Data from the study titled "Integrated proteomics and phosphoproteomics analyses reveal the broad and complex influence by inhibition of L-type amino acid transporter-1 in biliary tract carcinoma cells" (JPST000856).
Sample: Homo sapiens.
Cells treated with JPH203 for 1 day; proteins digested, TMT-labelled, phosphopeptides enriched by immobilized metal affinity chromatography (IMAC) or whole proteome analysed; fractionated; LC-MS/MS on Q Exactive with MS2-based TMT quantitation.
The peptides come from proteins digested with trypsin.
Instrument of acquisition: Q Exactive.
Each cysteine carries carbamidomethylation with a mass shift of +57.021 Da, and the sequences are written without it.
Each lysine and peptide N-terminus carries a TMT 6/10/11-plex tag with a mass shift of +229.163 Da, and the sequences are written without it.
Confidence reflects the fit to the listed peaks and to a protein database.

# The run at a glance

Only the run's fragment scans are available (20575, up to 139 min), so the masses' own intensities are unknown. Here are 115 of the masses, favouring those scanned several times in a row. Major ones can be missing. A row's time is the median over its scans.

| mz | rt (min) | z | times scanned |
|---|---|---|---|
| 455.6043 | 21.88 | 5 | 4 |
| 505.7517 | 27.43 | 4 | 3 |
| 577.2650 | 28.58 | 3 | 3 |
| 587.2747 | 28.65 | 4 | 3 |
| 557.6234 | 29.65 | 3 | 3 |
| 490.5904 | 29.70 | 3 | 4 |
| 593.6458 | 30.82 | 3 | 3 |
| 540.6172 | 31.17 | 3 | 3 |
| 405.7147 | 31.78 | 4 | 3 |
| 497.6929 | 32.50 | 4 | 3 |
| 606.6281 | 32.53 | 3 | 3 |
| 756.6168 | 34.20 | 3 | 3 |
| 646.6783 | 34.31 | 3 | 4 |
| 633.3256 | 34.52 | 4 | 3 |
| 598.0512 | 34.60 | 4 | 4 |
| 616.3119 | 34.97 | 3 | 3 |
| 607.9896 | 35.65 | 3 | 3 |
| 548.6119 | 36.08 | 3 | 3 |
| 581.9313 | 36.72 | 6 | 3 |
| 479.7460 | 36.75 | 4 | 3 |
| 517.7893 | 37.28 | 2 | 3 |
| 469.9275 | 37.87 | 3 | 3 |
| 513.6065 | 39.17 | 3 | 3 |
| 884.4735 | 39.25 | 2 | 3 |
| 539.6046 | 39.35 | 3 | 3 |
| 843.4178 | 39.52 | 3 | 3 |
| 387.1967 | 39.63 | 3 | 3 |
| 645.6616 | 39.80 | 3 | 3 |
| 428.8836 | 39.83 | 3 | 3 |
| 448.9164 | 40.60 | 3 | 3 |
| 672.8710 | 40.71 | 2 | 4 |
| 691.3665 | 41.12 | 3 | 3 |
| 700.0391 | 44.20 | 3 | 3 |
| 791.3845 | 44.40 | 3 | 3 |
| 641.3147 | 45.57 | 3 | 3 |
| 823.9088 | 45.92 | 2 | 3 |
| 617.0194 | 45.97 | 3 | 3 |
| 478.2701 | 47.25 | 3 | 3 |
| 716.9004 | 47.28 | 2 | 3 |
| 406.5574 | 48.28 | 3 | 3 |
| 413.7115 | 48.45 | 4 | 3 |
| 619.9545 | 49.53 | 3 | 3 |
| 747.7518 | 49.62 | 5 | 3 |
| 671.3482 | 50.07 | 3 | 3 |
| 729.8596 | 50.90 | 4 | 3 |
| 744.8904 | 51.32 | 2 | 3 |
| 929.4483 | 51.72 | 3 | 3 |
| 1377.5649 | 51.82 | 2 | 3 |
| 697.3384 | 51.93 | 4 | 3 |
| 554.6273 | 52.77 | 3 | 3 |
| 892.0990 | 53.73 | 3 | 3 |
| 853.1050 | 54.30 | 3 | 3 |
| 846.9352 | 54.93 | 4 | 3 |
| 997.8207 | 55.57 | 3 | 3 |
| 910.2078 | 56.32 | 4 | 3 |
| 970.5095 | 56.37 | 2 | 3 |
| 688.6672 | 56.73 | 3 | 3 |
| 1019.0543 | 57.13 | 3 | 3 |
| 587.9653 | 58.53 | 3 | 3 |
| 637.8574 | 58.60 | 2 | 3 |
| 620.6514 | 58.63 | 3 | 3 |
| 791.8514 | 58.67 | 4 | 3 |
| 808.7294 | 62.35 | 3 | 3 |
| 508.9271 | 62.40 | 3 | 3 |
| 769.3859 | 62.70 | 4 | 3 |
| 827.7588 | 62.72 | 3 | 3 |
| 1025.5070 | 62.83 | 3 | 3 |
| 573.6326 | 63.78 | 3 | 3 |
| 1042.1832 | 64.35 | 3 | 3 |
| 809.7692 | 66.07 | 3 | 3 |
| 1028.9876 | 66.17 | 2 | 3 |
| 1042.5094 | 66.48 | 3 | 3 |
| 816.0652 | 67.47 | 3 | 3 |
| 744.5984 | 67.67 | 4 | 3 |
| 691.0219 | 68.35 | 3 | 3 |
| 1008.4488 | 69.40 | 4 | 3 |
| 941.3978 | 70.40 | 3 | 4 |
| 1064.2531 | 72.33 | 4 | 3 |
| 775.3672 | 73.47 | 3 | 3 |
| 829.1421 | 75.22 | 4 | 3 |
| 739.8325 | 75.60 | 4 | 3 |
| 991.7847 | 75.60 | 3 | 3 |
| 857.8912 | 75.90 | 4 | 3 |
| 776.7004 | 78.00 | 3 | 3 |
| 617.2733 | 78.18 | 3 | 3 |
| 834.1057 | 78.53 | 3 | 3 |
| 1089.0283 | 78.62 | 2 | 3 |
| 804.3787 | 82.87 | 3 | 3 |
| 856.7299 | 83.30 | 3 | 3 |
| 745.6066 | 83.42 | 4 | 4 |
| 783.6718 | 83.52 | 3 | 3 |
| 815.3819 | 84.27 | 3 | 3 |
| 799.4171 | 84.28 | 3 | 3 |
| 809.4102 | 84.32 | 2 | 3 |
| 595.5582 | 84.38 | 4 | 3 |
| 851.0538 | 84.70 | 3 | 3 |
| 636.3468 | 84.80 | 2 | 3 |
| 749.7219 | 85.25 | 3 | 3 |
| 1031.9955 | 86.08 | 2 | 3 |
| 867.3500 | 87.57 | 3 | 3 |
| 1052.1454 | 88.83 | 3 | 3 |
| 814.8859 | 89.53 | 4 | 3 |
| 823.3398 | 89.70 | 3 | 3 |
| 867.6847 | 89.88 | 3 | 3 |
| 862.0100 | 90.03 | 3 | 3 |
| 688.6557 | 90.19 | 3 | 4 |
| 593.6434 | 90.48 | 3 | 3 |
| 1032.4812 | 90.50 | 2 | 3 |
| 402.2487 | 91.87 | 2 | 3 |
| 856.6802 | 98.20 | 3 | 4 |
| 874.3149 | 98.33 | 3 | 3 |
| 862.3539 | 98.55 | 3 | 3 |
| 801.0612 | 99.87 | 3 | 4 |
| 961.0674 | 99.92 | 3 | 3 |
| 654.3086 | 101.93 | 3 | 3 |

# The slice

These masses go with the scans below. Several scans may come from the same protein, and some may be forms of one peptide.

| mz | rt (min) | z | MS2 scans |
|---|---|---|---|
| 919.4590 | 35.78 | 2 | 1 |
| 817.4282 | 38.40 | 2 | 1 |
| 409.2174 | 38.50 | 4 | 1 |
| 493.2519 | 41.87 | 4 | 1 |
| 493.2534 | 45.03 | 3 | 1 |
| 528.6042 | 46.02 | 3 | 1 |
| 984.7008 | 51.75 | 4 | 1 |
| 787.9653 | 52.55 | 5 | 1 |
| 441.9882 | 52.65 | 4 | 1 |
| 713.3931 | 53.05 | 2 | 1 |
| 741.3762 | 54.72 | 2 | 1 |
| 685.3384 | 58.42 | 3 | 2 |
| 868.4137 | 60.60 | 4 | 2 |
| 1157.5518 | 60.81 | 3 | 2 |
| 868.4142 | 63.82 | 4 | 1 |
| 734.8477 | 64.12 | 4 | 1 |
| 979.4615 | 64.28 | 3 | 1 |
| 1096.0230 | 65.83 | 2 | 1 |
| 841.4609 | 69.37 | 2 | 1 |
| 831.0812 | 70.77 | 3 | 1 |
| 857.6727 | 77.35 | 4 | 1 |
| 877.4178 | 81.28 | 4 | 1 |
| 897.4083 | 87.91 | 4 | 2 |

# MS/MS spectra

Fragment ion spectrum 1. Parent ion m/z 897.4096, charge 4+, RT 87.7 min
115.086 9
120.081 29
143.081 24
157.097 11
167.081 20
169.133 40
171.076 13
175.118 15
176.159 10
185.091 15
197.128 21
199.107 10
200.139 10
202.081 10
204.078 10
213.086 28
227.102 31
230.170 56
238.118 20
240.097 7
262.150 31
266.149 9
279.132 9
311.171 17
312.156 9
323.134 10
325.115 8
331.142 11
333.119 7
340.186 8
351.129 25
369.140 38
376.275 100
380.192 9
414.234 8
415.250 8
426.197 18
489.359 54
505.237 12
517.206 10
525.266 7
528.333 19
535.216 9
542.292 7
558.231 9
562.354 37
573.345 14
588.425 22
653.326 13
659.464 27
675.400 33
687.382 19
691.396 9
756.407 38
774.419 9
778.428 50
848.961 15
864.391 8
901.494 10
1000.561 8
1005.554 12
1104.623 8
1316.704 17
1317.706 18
Annotated peaks: 376.275 (y1), 489.359 (y2), 588.425 (y3), 659.464 (y4), 573.345 (b3), 687.382 (b4), 756.407 (b5-H3PO4), 311.171 (int PVN), 230.170 (cleaved tag)
Possible peptides:
- TLENS[Phospho]PIS[Phospho]S[Phospho]CDTSDTEGPVPVNSAAVLK (confidence 0.10)
- TLENS[Phospho]PIS[Phospho]SCDTS[Phospho]DTEGPVPVNSAAVLK (confidence 0.05)
- TLENS[Phospho]PISS[Phospho]CDTS[Phospho]DTEGPVPVNSAAVLK (confidence 0.05)
- TLENS[Phospho]PIS[Phospho]SCDT[Phospho]SDTEGPVPVNSAAVLK (confidence 0.05)
- another sequence or form (confidence 0.75)
Localization is not certain.

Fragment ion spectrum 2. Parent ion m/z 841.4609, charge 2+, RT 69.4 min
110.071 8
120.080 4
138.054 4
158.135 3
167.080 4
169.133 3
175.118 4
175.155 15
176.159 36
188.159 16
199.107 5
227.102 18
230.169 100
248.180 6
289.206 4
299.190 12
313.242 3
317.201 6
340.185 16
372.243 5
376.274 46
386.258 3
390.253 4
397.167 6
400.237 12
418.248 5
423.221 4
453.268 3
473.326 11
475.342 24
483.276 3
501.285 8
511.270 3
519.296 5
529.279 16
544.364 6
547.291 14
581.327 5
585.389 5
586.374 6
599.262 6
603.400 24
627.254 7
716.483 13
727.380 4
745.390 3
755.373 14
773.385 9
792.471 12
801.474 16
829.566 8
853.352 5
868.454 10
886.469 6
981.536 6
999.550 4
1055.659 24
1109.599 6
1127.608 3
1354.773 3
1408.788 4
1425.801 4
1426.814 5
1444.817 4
Annotated peaks: 376.274 (y1), 475.342 (y2), 603.400 (y3), 716.483 (y4), 829.566 (y5), 1055.659 (y7), 397.167 (b1), 627.254 (b3), 853.352 (b5), 585.389 (y3-H2O), 586.374 (y3-NH3), 400.237 (b2-H3PO4), 529.279 (b3-H3PO4), 755.373 (b5-H3PO4), 868.454 (b6-H3PO4), 981.536 (b7-H3PO4), 1109.599 (b8-H3PO4), 599.262 (a3), 792.471 (parent-H3PO4 2+), 340.185 (int PEL), 453.268 (int PELI), 581.327 (int PELIQ), 230.169 (cleaved tag)
Possible peptides:
- S[Phospho]TEPELIQVK (confidence 0.80)
- ST[Phospho]EPELIQVK (confidence 0.20)
Localization is not certain.

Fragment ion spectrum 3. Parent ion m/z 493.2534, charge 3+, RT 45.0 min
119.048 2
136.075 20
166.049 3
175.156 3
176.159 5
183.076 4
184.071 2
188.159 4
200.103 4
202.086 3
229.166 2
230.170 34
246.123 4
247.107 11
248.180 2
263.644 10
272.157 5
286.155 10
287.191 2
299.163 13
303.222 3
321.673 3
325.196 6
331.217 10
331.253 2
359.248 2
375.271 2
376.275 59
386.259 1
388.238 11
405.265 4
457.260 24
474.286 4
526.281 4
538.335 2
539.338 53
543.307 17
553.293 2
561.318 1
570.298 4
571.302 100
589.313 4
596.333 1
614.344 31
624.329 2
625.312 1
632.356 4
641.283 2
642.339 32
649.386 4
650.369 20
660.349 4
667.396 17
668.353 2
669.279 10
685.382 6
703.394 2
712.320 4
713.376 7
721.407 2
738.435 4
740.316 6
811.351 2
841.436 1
Annotated peaks: 376.275 (y1), 539.338 (y2), 667.396 (y3), 738.435 (y4), 331.217 (b1), 388.238 (b2), 669.279 (b4), 740.316 (b5), 811.351 (b6), 359.248 (y1-NH3), 649.386 (y3-H2O), 650.369 (y3-NH3), 721.407 (y4-NH3), 457.260 (b3-H3PO4), 571.302 (b4-H3PO4), 642.339 (b5-H3PO4), 713.376 (b6-H3PO4), 841.436 (b7-H3PO4), 303.222 (a1), 641.283 (a4), 712.320 (a5), 200.103 (int AQ), 136.075 (Y immonium), 230.170 (cleaved tag)
Possible peptides:
- TGS[Phospho]NAAQYK (confidence 0.99)

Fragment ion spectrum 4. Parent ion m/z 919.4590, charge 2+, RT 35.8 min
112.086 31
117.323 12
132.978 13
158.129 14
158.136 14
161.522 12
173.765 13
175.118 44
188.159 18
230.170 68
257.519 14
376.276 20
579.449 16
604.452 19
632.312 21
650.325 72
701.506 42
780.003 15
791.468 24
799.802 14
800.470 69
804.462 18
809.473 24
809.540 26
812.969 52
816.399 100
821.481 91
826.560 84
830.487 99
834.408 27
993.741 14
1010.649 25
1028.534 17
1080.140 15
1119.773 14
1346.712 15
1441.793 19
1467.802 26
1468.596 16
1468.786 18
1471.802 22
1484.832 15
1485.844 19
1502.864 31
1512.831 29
Annotated peaks: -
Possible peptides: unknown

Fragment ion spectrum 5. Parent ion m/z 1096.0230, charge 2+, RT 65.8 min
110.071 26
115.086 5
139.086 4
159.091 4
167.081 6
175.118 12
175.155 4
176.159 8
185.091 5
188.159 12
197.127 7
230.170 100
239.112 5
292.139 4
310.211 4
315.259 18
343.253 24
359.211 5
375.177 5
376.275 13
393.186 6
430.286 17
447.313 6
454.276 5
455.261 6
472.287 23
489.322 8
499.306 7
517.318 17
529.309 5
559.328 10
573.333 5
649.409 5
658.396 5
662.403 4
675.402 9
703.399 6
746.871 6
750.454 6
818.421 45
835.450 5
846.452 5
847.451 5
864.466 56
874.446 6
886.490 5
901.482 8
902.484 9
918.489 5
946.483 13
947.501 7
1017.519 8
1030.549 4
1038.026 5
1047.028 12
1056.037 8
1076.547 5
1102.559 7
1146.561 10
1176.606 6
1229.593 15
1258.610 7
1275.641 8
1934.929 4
Annotated peaks: 175.118 (y1), 472.287 (y4), 573.333 (y5), 864.466 (y8), 343.253 (b1), 430.286 (b2), 517.318 (b3), 703.399 (b4), 818.421 (b5), 946.483 (b6), 1017.519 (b7), 1146.561 (b8), 454.276 (y4-H2O), 455.261 (y4-NH3), 846.452 (y8-H2O), 947.501 (y9-H3PO4), 1076.547 (y10-H3PO4), 1275.641 (y12-H3PO4), 499.306 (b3-H2O), 1229.593 (b9-H3PO4), 315.259 (a1), 489.322 (a3), 675.402 (a4), 918.489 (a6), 1047.028 (parent-H3PO4 2+), 167.081 (int PS-H2O), 185.091 (int PS), 239.112 (int HT), 292.139 (int PGH), 393.186 (int PGHT), 110.071 (H immonium), 159.091 (W immonium), 230.170 (cleaved tag), 847.451 (y8-H2O isotope)
Possible peptides:
- LSSWDQAET[Phospho]PGHTPSLR (confidence 0.99)

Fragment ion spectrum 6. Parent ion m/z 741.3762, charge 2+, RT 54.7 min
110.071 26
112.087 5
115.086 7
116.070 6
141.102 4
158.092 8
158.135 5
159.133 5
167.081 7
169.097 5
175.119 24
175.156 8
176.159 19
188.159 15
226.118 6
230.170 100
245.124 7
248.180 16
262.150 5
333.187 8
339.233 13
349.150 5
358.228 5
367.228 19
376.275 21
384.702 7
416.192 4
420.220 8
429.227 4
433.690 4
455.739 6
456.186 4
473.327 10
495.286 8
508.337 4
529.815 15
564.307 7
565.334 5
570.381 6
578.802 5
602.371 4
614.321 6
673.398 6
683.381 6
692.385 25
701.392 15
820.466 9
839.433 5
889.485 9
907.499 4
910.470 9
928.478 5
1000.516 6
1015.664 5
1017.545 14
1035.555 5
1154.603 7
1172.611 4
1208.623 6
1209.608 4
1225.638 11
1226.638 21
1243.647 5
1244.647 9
Annotated peaks: 175.119 (y1), 262.150 (y2), 673.398 (y7), 820.466 (y8), 367.228 (b1), 495.286 (b2), 433.690 (b5 2+), 158.092 (y1-NH3), 245.124 (y2-NH3), 889.485 (y9-H3PO4), 1017.545 (y10-H3PO4), 564.307 (b3-H3PO4), 384.702 (b5-H3PO4 2+), 839.433 (b6-H3PO4), 420.220 (b6-H3PO4 2+), 910.470 (b7-H3PO4), 455.739 (b7-H3PO4 2+), 339.233 (a1), 692.385 (parent-H3PO4 2+), 110.071 (H immonium), 112.087 (R-NH3 immonium), 230.170 (cleaved tag)
Possible peptides:
- HQS[Phospho]FGAAVLSR (confidence 0.99)

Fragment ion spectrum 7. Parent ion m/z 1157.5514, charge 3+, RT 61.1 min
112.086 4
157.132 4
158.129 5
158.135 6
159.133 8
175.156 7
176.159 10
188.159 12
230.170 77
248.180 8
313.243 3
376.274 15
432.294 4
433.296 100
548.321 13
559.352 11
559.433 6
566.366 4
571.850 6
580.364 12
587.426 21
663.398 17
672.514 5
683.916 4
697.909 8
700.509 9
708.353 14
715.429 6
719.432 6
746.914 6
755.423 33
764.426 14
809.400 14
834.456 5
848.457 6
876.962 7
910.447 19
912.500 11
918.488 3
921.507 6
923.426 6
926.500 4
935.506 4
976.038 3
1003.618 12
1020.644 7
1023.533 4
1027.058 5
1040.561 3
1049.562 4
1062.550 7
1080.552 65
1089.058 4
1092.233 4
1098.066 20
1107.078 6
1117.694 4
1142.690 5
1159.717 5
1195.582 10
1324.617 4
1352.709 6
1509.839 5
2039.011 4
Annotated peaks: 376.274 (y1), 433.296 (y2), 548.321 (y3), 708.353 (y4), 809.400 (y5), 587.426 (b1), 700.509 (b2), 1003.618 (b5), 1159.717 (b6), 580.364 (b6 2+), 1062.550 (y8-H3PO4), 1142.690 (b6-NH3), 571.850 (b6-NH3 2+), 663.398 (b8-H3PO4 2+), 764.426 (b10-H3PO4 2+), 935.506 (b14-H3PO4 2+), 1049.562 (b16-H3PO4 2+), 559.433 (a1), 672.514 (a2), 112.086 (R-NH3 immonium), 230.170 (cleaved tag)
Possible peptides:
- KLSSERPS[Phospho]SDGEGVVENGIT[Phospho]TCN[Deamidated]GK picked at isotope +1 (confidence 0.90)

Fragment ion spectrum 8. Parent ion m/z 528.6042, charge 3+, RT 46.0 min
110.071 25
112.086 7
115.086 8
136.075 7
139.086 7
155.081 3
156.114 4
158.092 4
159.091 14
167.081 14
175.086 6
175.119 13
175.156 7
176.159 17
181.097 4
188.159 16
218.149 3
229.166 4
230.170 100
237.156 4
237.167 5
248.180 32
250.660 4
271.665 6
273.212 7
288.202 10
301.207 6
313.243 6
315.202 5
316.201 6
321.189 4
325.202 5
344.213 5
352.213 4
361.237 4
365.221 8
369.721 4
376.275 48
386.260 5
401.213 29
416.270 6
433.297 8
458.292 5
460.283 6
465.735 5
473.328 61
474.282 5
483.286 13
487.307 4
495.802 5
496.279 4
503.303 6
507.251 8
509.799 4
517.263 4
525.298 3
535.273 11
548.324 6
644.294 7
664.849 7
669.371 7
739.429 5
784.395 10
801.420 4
Annotated peaks: 376.275 (y1), 473.328 (y2), 237.167 (y2 2+), 344.213 (b1), 250.660 (b2 2+), 801.420 (b4), 401.213 (b4 2+), 465.735 (b5 2+), 483.286 (b2-NH3), 669.371 (b3-NH3), 784.395 (b4-NH3), 507.251 (b6-H3PO4 2+), 112.086 (R-NH3 immonium), 159.091 (W immonium), 230.170 (cleaved tag)
Possible peptides:
- NRWDET[Phospho]PK (confidence 0.99)

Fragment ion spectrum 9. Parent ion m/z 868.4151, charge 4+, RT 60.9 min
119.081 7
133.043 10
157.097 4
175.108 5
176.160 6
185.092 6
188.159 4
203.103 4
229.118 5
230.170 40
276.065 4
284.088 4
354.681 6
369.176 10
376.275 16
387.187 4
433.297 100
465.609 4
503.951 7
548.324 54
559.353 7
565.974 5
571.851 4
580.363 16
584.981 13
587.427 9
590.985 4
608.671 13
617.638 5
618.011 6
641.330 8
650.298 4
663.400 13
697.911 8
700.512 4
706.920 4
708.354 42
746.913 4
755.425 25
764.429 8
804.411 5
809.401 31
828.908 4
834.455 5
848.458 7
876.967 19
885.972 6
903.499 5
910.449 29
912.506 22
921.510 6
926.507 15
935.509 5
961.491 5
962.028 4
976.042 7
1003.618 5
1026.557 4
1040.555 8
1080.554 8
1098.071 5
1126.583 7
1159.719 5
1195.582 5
Annotated peaks: 376.275 (y1), 433.297 (y2), 548.324 (y3), 708.354 (y4), 354.681 (y4 2+), 809.401 (y5), 910.449 (y6), 1080.554 (y8), 587.427 (b1), 700.512 (b2), 1003.618 (b5), 1159.719 (b6), 580.363 (b6 2+), 650.298 (b13 3+), 571.851 (b6-NH3 2+), 663.400 (b8-H3PO4 2+), 804.411 (b10-H3PO4 2+), 157.097 (int GV), 175.108 (int TT-CO), 185.092 (int TT-H2O), 203.103 (int TT), 229.118 (int VE), 276.065 (int CN[Deamidated]), 133.043 (C(cam) immonium), 230.170 (cleaved tag)
Possible peptides:
- KLSSERPS[Phospho]S[Phospho]DGEGVVENGITTCN[Deamidated]GK picked at isotope +1 (confidence 0.90)

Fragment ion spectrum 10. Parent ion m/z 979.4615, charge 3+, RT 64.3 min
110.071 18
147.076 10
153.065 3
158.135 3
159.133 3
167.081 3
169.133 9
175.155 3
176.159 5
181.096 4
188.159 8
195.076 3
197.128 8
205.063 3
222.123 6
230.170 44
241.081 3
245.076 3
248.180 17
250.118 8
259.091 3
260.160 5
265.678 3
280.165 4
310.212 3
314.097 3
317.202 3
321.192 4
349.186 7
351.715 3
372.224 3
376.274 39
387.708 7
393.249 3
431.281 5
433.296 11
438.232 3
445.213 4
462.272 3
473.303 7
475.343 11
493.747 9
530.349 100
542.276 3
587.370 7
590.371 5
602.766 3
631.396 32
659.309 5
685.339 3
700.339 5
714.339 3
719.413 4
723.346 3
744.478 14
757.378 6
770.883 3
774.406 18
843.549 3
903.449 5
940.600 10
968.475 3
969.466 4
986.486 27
Annotated peaks: 376.274 (y1), 433.296 (y2), 530.349 (y3), 265.678 (y3 2+), 631.396 (y4), 744.478 (y5), 843.549 (y6), 940.600 (y7), 317.202 (b1), 473.303 (b2), 774.406 (b4), 387.708 (b4 2+), 903.449 (b5), 968.475 (y17-H3PO4 2+), 321.192 (b3-H2O 2+), 757.378 (b4-NH3), 986.486 (b6-H3PO4), 493.747 (b6-H3PO4 2+), 542.276 (b7-H3PO4 2+), 685.339 (b10-H3PO4 2+), 169.133 (int PV-CO), 197.128 (int PV), 205.063 (int M[Oxidation]G), 245.076 (int DE), 310.212 (int PVL), 230.170 (cleaved tag)
Possible peptides:
- SRWDET[Phospho]PASQM[Oxidation]GGST[Phospho]PVLTPGK (confidence 0.75)
- SRWDET[Phospho]PASQM[Oxidation]GGS[Phospho]TPVLTPGK (confidence 0.25)
Localization is not certain.

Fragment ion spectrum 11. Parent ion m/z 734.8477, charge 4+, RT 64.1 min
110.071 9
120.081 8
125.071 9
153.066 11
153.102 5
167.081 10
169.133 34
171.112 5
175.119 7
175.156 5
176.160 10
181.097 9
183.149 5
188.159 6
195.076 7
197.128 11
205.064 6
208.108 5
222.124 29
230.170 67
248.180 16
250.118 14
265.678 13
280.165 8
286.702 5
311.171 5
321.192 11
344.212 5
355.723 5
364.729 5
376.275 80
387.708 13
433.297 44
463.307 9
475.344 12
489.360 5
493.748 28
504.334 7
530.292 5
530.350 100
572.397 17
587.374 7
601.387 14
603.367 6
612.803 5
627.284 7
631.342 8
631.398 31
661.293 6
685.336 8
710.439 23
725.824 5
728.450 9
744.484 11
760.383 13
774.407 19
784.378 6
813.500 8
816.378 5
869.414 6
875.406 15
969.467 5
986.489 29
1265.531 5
Annotated peaks: 376.275 (y1), 433.297 (y2), 530.350 (y3), 265.678 (y3 2+), 631.398 (y4), 744.484 (y5), 774.407 (b4), 387.708 (b4 2+), 321.192 (b3-H2O 2+), 986.489 (b6-H3PO4), 493.748 (b6-H3PO4 2+), 661.293 (b9-H2O 2+), 685.336 (b10-H3PO4 2+), 169.133 (int PV-CO), 197.128 (int PV), 205.064 (int M[Oxidation]G), 230.170 (cleaved tag)
Possible peptides:
- SRWDET[Phospho]PASQM[Oxidation]GGST[Phospho]PVLTPGK (confidence 0.50)
- SRWDET[Phospho]PAS[Phospho]QM[Oxidation]GGSTPVLTPGK (confidence 0.25)
- SRWDET[Phospho]PASQM[Oxidation]GGS[Phospho]TPVLTPGK (confidence 0.15)
Localization is not certain.

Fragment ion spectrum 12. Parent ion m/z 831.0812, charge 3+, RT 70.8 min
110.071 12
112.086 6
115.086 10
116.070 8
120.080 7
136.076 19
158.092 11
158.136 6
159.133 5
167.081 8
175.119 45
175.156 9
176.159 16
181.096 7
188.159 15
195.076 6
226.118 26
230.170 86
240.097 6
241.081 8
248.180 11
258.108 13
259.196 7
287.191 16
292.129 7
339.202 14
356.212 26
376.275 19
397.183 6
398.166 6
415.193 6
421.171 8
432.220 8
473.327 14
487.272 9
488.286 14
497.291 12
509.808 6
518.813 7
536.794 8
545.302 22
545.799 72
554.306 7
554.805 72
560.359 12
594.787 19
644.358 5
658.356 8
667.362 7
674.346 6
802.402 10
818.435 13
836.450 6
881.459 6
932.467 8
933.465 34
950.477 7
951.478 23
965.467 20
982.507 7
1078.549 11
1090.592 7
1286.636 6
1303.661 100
Annotated peaks: 175.119 (y1), 432.220 (y3), 545.302 (y4), 674.346 (y5), 802.402 (y6), 965.467 (y7), 1078.549 (y8), 1303.661 (y10), 287.191 (b1), 594.787 (b6 2+), 158.092 (y1-NH3), 415.193 (y3-NH3), 1286.636 (y10-NH3), 356.212 (b2-H3PO4), 488.286 (b5-H3PO4 2+), 1090.592 (b6-H3PO4), 545.799 (b6-H3PO4 2+), 658.356 (b8-H3PO4 2+), 259.196 (a1), 226.118 (int PQ), 240.097 (int QE-H2O), 258.108 (int QE), 292.129 (int YQ), 339.202 (int PQL), 421.171 (int YQE), 112.086 (R-NH3 immonium), 120.080 (F immonium), 136.076 (Y immonium), 230.170 (cleaved tag)
Possible peptides:
- GS[Phospho]FKDDPQLYQEIQER (confidence 0.99)

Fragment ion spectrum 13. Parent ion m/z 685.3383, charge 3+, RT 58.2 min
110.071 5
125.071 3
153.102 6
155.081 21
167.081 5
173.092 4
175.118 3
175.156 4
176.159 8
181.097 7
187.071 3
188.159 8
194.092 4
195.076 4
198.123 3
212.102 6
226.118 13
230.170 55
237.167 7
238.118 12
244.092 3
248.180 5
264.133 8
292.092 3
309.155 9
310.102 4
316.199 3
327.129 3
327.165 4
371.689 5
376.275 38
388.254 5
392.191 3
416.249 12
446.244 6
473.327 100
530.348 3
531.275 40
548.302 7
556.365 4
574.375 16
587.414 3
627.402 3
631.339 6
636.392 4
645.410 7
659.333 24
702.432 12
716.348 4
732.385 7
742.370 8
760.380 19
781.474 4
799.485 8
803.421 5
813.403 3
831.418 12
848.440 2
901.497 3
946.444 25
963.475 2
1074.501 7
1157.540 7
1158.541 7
Annotated peaks: 376.275 (y1), 473.327 (y2), 237.167 (y2 2+), 574.375 (y3), 645.410 (y4), 702.432 (y5), 799.485 (y6), 416.249 (b1), 531.275 (b2), 659.333 (b3), 760.380 (b4), 831.418 (b5), 946.444 (b6), 1074.501 (b7), 556.365 (y3-H2O), 627.402 (y4-H2O), 781.474 (y6-H2O), 963.475 (y7-NH3), 742.370 (b4-H2O), 813.403 (b5-H2O), 1157.540 (b8-H3PO4), 388.254 (a1), 631.339 (a3), 732.385 (a4), 803.421 (a5), 155.081 (int PG), 173.092 (int TA), 187.071 (int AD), 226.118 (int PGA), 244.092 (int DQ), 327.165 (int PGAT), 230.170 (cleaved tag), 1158.541 (b8-H3PO4 isotope)
Possible peptides:
- WDQTADQT[Phospho]PGATPK (confidence 0.99)

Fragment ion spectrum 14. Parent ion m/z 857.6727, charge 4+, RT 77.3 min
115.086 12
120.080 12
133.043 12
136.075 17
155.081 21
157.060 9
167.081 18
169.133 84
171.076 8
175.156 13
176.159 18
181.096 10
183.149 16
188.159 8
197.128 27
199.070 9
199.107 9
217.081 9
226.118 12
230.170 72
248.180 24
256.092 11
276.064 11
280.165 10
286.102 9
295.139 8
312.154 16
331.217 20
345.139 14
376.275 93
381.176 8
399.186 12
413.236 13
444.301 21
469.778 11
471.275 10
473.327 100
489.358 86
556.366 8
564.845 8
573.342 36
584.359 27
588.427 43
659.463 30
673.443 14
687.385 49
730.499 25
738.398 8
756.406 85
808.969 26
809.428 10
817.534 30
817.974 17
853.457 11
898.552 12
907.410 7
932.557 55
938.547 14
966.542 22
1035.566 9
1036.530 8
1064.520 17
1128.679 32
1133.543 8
Annotated peaks: 376.275 (y1), 489.358 (y2), 588.427 (y3), 659.463 (y4), 730.499 (y5), 817.534 (y6), 932.557 (y7), 1128.679 (y9), 564.845 (y9 2+), 331.217 (b1), 444.301 (b2), 573.342 (b3), 687.385 (b4), 1064.520 (b7), 756.406 (b5-H3PO4), 853.457 (b6-H3PO4), 966.542 (b7-H3PO4), 1133.543 (b8-H2O), 1036.530 (a7), 155.081 (int GP), 169.133 (int PV-CO), 197.128 (int PV), 199.070 (int DT-H2O), 217.081 (int DT), 276.064 (int CD), 312.154 (int PVN[Deamidated]), 345.139 (int N[Deamidated]SAA), 399.186 (int PVN[Deamidated]S), 133.043 (C(cam) immonium), 230.170 (cleaved tag)
Possible peptides:
- TLENS[Phospho]PISSCDTSDTEGPVPVN[Deamidated]SAAVLK (confidence 0.90)

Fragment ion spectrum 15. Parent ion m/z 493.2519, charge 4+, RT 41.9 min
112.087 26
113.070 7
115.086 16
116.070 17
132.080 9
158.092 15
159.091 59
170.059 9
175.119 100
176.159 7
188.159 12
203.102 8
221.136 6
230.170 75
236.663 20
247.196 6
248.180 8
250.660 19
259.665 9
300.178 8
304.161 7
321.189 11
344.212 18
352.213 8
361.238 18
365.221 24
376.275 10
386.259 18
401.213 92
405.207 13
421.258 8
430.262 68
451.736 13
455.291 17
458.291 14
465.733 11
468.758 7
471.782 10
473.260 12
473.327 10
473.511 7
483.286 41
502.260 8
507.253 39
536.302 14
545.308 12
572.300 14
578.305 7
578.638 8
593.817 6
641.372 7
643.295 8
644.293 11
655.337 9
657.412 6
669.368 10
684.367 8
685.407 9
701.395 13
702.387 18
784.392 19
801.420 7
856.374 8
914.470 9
Against scan 8, this peptide measures about 386.19 Da heavier. The peaks in common include scan 8's b1, b2 2+, b4, b4 2+ and b5 2+. Shifted by that mass, divided by the ion's charge: scan 8's y2 2+ to 430.262 (y5 2+ here).
Annotated peaks: 175.119 (y1), 304.161 (y2), 405.207 (y3), 430.262 (y5 2+), 344.212 (b1), 250.660 (b2 2+), 801.420 (b4), 401.213 (b4 2+), 465.733 (b5 2+), 158.092 (y1-NH3), 421.258 (y5-H2O 2+), 471.782 (y6-H3PO4 2+), 536.302 (y7-H3PO4 2+), 593.817 (y8-H3PO4 2+), 483.286 (b2-NH3), 669.368 (b3-NH3), 784.392 (b4-NH3), 507.253 (b6-H3PO4 2+), 468.758 (parent-H3PO4 4+), 685.407 (int PKTE), 112.087 (R-NH3 immonium), 159.091 (W immonium), 230.170 (cleaved tag)
Possible peptides:
- NRWDET[Phospho]PKTER (confidence 0.99)

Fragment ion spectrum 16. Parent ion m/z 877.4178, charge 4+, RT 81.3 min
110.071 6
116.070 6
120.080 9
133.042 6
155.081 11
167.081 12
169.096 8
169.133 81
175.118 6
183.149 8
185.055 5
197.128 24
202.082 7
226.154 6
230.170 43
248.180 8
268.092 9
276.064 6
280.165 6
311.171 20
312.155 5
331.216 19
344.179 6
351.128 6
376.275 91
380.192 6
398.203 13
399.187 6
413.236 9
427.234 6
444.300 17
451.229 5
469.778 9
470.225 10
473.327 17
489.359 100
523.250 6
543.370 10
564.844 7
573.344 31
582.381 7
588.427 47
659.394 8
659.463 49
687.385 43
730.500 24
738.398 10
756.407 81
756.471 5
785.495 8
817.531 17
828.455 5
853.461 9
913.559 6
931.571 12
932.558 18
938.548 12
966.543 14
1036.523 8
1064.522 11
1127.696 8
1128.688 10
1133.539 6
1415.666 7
Annotated peaks: 376.275 (y1), 489.359 (y2), 588.427 (y3), 659.463 (y4), 730.500 (y5), 817.531 (y6), 931.571 (y7), 1127.696 (y9), 331.216 (b1), 444.300 (b2), 573.344 (b3), 687.385 (b4), 1064.522 (b7), 913.559 (y7-H2O), 756.407 (b5-H3PO4), 853.461 (b6-H3PO4), 966.543 (b7-H3PO4), 1133.539 (b8-H2O), 1415.666 (b11-H3PO4), 659.394 (a4), 1036.523 (a7), 155.081 (int GP), 169.133 (int PV-CO), 197.128 (int PV), 202.082 (int NS), 276.064 (int CD), 311.171 (int PVN), 398.203 (int PVNS), 133.042 (C(cam) immonium), 230.170 (cleaved tag)
Possible peptides:
- TLENS[Phospho]PISSCDTS[Phospho]DTEGPVPVNSAAVLK (confidence 0.35)
- TLENS[Phospho]PISSCDTSDT[Phospho]EGPVPVNSAAVLK (confidence 0.20)
- TLENS[Phospho]PISSCDT[Phospho]SDTEGPVPVNSAAVLK (confidence 0.20)
- TLENS[Phospho]PIS[Phospho]SCDTSDTEGPVPVNSAAVLK (confidence 0.15)
Localization is not certain.

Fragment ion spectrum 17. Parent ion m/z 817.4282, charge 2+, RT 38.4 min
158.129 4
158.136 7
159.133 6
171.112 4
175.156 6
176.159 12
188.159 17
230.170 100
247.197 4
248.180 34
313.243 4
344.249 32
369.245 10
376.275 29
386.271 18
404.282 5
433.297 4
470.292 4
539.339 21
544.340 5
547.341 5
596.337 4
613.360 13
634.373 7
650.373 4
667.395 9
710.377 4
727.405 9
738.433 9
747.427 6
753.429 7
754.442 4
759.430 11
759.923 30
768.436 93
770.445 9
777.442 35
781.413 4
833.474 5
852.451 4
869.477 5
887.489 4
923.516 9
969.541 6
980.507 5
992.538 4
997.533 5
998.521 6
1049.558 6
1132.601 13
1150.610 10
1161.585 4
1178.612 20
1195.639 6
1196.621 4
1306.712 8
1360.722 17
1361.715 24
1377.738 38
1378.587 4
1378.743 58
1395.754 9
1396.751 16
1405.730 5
Relative to scan 3, this peptide measures about 156.10 Da heavier. Recurring here: scan 3's y1, y2, y3 and y4. Shifted by that mass: that scan's b2 to 544.340 (b3 here).
Annotated peaks: 376.275 (y1), 539.339 (y2), 667.395 (y3), 738.433 (y4), 923.516 (y6), 386.271 (b1), 544.340 (b3), 650.373 (y3-NH3), 992.538 (y7-H3PO4), 1049.558 (y8-H3PO4), 1150.610 (y9-H3PO4), 470.292 (b2-NH3), 613.360 (b4-H3PO4), 727.405 (b5-H3PO4), 869.477 (b7-H3PO4), 997.533 (b8-H3PO4), 768.436 (parent-H3PO4 2+), 230.170 (cleaved tag)
Possible peptides:
- RTGS[Phospho]NAAQYK (confidence 0.99)

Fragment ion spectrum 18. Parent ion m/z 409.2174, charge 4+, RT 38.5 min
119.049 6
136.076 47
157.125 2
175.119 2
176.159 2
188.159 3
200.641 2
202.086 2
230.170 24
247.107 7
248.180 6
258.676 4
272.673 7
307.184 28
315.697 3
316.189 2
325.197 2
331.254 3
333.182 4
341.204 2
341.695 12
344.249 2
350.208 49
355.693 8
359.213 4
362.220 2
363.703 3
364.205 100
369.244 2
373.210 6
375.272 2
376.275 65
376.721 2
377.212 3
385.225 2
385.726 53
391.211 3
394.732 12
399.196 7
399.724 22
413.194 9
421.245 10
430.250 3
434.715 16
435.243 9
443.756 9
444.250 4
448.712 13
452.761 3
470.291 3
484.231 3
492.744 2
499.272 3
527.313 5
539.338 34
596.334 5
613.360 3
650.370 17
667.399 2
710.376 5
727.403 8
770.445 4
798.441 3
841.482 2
Same neutral mass as scan 17, at another charge and at about the same time. Recurring here: scan 17's y1, y2 and y3.
Annotated peaks: 376.275 (y1), 539.338 (y2), 667.399 (y3), 272.673 (b3 2+), 413.194 (b5 2+), 448.712 (b6 2+), 484.231 (b7 2+), 650.370 (y3-NH3), 470.291 (b2-NH3), 527.313 (b3-NH3), 613.360 (b4-H3PO4), 307.184 (b4-H3PO4 2+), 727.403 (b5-H3PO4), 364.205 (b5-H3PO4 2+), 798.441 (b6-H3PO4), 399.724 (b6-H3PO4 2+), 435.243 (b7-H3PO4 2+), 499.272 (b8-H3PO4 2+), 136.076 (Y immonium), 230.170 (cleaved tag)
Possible peptides:
- RTGS[Phospho]NAAQYK (confidence 0.99)

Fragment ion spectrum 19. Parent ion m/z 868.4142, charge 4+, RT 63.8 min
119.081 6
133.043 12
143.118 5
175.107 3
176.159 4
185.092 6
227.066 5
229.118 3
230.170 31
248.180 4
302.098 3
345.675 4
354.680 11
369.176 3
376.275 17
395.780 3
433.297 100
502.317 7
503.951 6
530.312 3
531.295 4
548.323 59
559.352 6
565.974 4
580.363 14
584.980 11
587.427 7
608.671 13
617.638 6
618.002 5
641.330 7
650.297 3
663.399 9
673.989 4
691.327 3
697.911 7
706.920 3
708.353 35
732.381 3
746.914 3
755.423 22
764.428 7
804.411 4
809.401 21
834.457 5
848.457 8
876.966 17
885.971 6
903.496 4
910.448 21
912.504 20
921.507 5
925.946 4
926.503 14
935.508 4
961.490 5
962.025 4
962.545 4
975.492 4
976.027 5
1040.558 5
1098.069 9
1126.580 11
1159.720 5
Annotated peaks: 376.275 (y1), 433.297 (y2), 548.323 (y3), 708.353 (y4), 354.680 (y4 2+), 587.427 (b1), 502.317 (b5 2+), 1159.720 (b6), 580.363 (b6 2+), 530.312 (y3-H2O), 531.295 (y3-NH3), 691.327 (y4-NH3), 663.399 (b8-H2O 2+), 706.920 (b9-H2O 2+), 764.428 (b10-H2O 2+), 885.971 (b13-H2O 2+), 935.508 (b14-H2O 2+), 185.092 (int PS), 229.118 (int VE), 302.098 (int DGE), 133.043 (C(cam) immonium), 230.170 (cleaved tag)
Possible peptides:
- KLSSERPSSDGEGVVENGIT[Phospho]T[Phospho]CN[Deamidated]GK picked at isotope +1 (confidence 0.25)
- KLSSERPS[Phospho]SDGEGVVENGIT[Phospho]TCNGK picked at isotope +2 (confidence 0.20)
- KLSSERPS[Phospho]SDGEGVVENGITT[Phospho]CNGK picked at isotope +2 (confidence 0.15)
- another sequence or form (confidence 0.40)

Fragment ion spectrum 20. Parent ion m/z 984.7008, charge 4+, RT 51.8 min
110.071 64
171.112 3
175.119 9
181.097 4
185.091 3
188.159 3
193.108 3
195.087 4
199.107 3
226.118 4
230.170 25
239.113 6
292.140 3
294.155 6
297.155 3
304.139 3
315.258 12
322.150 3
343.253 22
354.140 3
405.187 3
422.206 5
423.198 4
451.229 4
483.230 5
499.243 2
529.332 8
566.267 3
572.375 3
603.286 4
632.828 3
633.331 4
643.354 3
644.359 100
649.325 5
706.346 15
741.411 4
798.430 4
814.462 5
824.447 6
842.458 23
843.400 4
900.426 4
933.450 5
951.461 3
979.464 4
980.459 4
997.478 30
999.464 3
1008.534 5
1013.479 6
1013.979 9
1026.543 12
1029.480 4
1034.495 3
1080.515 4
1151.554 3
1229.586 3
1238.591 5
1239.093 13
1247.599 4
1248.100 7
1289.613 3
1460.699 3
Annotated peaks: 175.119 (y1), 649.325 (y7), 706.346 (y8), 843.400 (y9), 422.206 (y9 2+), 900.426 (y10), 997.478 (y11), 499.243 (y11 2+), 343.253 (b1), 529.332 (b2), 644.359 (b3), 741.411 (b4), 842.458 (b5), 1026.543 (b7), 632.828 (b9 2+), 979.464 (y11-H2O), 1080.515 (y12-H3PO4), 1151.554 (y13-H3PO4), 1013.479 (y22-H3PO4 2+), 824.447 (b5-H2O), 1008.534 (b7-H2O), 315.258 (a1), 814.462 (a5), 171.112 (int PT-CO), 181.097 (int PT-H2O), 185.091 (int PS), 195.087 (int GH), 199.107 (int PT), 226.118 (int PAG), 239.113 (int HT), 292.140 (int PGH), 297.155 (int PAGA), 304.139 (int PSH-H2O), 322.150 (int PSH), 423.198 (int TPSH), 483.230 (int PGRGD), 110.071 (H immonium), 230.170 (cleaved tag), 633.331 (b9 2+ isotope), 980.459 (y11-H2O isotope), 1013.979 (y22-H3PO4 2+ isotope)
Possible peptides:
- IWDPTPSHTPAGAAT[Phospho]PGRGDTPGHAT[Phospho]PGHGGATSSAR (confidence 0.40)
- IWDPTPSHT[Phospho]PAGAATPGRGDTPGHAT[Phospho]PGHGGATSSAR (confidence 0.20)
- IWDPTPSHTPAGAAT[Phospho]PGRGDT[Phospho]PGHATPGHGGATSSAR (confidence 0.15)
- IWDPTPSHT[Phospho]PAGAATPGRGDT[Phospho]PGHATPGHGGATSSAR (confidence 0.05)
- another sequence or form (confidence 0.20)
Localization is not certain.

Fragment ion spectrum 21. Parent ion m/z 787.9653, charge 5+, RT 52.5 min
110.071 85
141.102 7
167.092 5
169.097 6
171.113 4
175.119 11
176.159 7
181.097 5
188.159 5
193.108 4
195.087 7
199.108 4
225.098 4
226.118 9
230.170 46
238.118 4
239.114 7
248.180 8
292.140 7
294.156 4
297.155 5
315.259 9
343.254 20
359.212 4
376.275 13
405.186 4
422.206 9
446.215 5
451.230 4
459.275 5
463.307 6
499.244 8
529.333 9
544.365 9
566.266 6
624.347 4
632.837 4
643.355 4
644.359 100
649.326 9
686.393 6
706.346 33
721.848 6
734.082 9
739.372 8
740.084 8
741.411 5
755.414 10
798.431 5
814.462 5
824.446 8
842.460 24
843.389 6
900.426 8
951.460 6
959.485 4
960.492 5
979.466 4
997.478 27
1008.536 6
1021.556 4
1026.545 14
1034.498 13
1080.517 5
Annotated peaks: 175.119 (y1), 649.326 (y7), 706.346 (y8), 422.206 (y9 2+), 900.426 (y10), 997.478 (y11), 499.244 (y11 2+), 343.254 (b1), 529.333 (b2), 644.359 (b3), 741.411 (b4), 842.460 (b5), 1026.545 (b7), 979.466 (y11-H2O), 1080.517 (y12-H3PO4), 721.848 (y16-H3PO4 2+), 824.446 (b5-H2O), 1008.536 (b7-H2O), 315.259 (a1), 814.462 (a5), 141.102 (int PA-CO), 167.092 (int GH-CO), 169.097 (int PA), 171.113 (int PT-CO), 181.097 (int PT-H2O), 195.087 (int GH), 199.108 (int PT), 225.098 (int SH), 226.118 (int PAG), 239.114 (int HT), 292.140 (int PGH), 297.155 (int PAGA), 110.071 (H immonium), 230.170 (cleaved tag)
Possible peptides:
- IWDPTPSHTPAGAATPGRGDT[Phospho]PGHAT[Phospho]PGHGGATSSAR (confidence 0.35)
- IWDPTPSHT[Phospho]PAGAATPGRGDTPGHAT[Phospho]PGHGGATSSAR (confidence 0.35)
- IWDPTPSHTPAGAAT[Phospho]PGRGDTPGHAT[Phospho]PGHGGATSSAR (confidence 0.20)
- another sequence or form (confidence 0.10)
Localization is not certain.

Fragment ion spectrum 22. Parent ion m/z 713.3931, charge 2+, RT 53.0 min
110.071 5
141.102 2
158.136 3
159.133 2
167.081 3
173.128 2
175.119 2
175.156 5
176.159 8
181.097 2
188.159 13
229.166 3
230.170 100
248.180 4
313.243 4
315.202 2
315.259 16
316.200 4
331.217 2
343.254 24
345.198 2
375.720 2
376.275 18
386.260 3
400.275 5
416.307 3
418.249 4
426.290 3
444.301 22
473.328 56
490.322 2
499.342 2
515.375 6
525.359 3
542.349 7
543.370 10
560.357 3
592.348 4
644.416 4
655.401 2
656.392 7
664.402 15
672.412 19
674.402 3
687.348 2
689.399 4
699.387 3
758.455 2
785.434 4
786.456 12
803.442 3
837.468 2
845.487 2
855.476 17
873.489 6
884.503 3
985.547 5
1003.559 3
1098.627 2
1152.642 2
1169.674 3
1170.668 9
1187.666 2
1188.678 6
Annotated peaks: 376.275 (y1), 473.328 (y2), 343.254 (b1), 444.301 (b2), 543.370 (b3), 672.412 (b4), 786.456 (b5), 542.349 (y3-H3PO4), 656.392 (y4-H3PO4), 785.434 (y5-H3PO4), 884.503 (y6-H3PO4), 985.547 (y7-H3PO4), 426.290 (b2-H2O), 525.359 (b3-H2O), 855.476 (b6-H3PO4), 315.259 (a1), 416.307 (a2), 515.375 (a3), 644.416 (a4), 758.455 (a5), 664.402 (parent-H3PO4 2+), 230.170 (cleaved tag)
Possible peptides:
- LTVENS[Phospho]PK (confidence 0.99)

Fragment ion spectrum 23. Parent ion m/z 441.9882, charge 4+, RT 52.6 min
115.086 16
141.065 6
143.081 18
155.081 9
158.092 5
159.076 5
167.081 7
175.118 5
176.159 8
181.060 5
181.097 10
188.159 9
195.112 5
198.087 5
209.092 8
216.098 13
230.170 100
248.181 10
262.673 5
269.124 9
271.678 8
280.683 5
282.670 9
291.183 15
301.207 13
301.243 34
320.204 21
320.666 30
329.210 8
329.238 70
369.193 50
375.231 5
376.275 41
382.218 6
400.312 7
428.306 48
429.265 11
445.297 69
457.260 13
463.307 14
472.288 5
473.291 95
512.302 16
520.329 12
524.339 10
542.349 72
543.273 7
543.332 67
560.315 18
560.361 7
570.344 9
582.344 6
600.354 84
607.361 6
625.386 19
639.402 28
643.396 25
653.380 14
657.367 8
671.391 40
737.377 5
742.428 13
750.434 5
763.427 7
Annotated peaks: 376.275 (y1), 543.273 (y2), 320.666 (y3 2+), 737.377 (y4), 369.193 (y4 2+), 329.238 (b1), 428.306 (b2), 543.332 (b3), 600.354 (b4), 671.391 (b5), 742.428 (b6), 445.297 (y2-H3PO4), 542.349 (y3-H3PO4), 271.678 (y3-H3PO4 2+), 639.402 (y4-H3PO4), 320.204 (y4-H3PO4 2+), 582.344 (b4-H2O), 653.380 (b5-H2O), 301.243 (a1), 400.312 (a2), 643.396 (a5), 115.086 (int AA-CO), 141.065 (int AS-H2O), 143.081 (int AA), 159.076 (int AS), 195.112 (int PP), 198.087 (int SQ-H2O), 216.098 (int SQ), 230.170 (cleaved tag)
Possible peptides:
- VVN[Deamidated]GAAASQPPS[Phospho]K (confidence 0.85)
- another sequence or form (confidence 0.15)

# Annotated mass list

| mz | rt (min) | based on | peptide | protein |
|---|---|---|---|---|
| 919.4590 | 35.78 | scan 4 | unknown | - |
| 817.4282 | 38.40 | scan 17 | RTGS[Phospho]NAAQYK | AFAP1 |
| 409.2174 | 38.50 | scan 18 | RTGS[Phospho]NAAQYK | AFAP1 |
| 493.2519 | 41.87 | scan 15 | NRWDET[Phospho]PKTER | SF3B1 |
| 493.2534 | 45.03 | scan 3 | TGS[Phospho]NAAQYK | AFAP1 |
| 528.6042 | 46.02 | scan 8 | NRWDET[Phospho]PK | SF3B1 |
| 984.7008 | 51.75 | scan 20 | IWDPTPSHTPAGAAT[Phospho]PGRGDTPGHAT[Phospho]PGHGGATSSAR (only a guess) | SF3B1, if the peptide is right |
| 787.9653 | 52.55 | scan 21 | IWDPTPSHTPAGAATPGRGDT[Phospho]PGHAT[Phospho]PGHGGATSSAR (site uncertain) | SF3B1 |
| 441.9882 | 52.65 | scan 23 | VVN[Deamidated]GAAASQPPS[Phospho]K | SF3B1 |
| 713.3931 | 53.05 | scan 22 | LTVENS[Phospho]PK | DENR |
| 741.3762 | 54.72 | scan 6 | HQS[Phospho]FGAAVLSR | ARHGEF16 |
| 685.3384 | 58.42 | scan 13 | WDQTADQT[Phospho]PGATPK | SF3B1 |
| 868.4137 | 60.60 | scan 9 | KLSSERPS[Phospho]S[Phospho]DGEGVVENGITTCN[Deamidated]GK picked at isotope +1 | AFAP1 |
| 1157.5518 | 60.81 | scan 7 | KLSSERPS[Phospho]SDGEGVVENGIT[Phospho]TCN[Deamidated]GK picked at isotope +1 | AFAP1 |
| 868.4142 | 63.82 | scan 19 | KLSSERPSSDGEGVVENGIT[Phospho]T[Phospho]CN[Deamidated]GK picked at isotope +1 (only a guess) | AFAP1, if the peptide is right |
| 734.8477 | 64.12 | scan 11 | SRWDET[Phospho]PASQM[Oxidation]GGST[Phospho]PVLTPGK (site uncertain) | SF3B1 |
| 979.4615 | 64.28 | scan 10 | SRWDET[Phospho]PASQM[Oxidation]GGST[Phospho]PVLTPGK (site uncertain) | SF3B1 |
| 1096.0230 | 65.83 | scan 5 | LSSWDQAET[Phospho]PGHTPSLR | SF3B1 |
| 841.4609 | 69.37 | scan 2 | S[Phospho]TEPELIQVK (site uncertain) | SLC1A5 |
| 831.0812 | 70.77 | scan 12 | GS[Phospho]FKDDPQLYQEIQER | ARHGEF16 |
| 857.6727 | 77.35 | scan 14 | TLENS[Phospho]PISSCDTSDTEGPVPVN[Deamidated]SAAVLK | AFAP1 |
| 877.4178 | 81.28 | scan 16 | TLENS[Phospho]PISSCDTS[Phospho]DTEGPVPVNSAAVLK (site uncertain) | AFAP1 |
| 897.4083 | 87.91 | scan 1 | TLENS[Phospho]PIS[Phospho]S[Phospho]CDTSDTEGPVPVNSAAVLK (only a guess) | AFAP1, if the peptide is right |

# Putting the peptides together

- Scans 3, 7, 9, 14, 16, 17 and 18: 4 peptides of Actin filament-associated protein 1 (AFAP1, Q8N556). These scans cover residues 275-299, 545-554 and 675-702 of its 730 residues. Scans 1 and 19 may belong here too.
- Scans 5, 8, 10, 11, 13, 15, 21 and 23: 7 peptides of Splicing factor 3B subunit 1 (SF3B1, O75533). These scans cover residues 183-195, 200-213, 215-231, 253-289, 291-301 and 336-357 of its 1304 residues. Scan 20 may belong here too.
- Scans 6 and 12: 2 peptides of Rho guanine nucleotide exchange factor 16 (ARHGEF16, Q5VV41). These scans cover residues 105-115 and 207-222 of its 709 residues.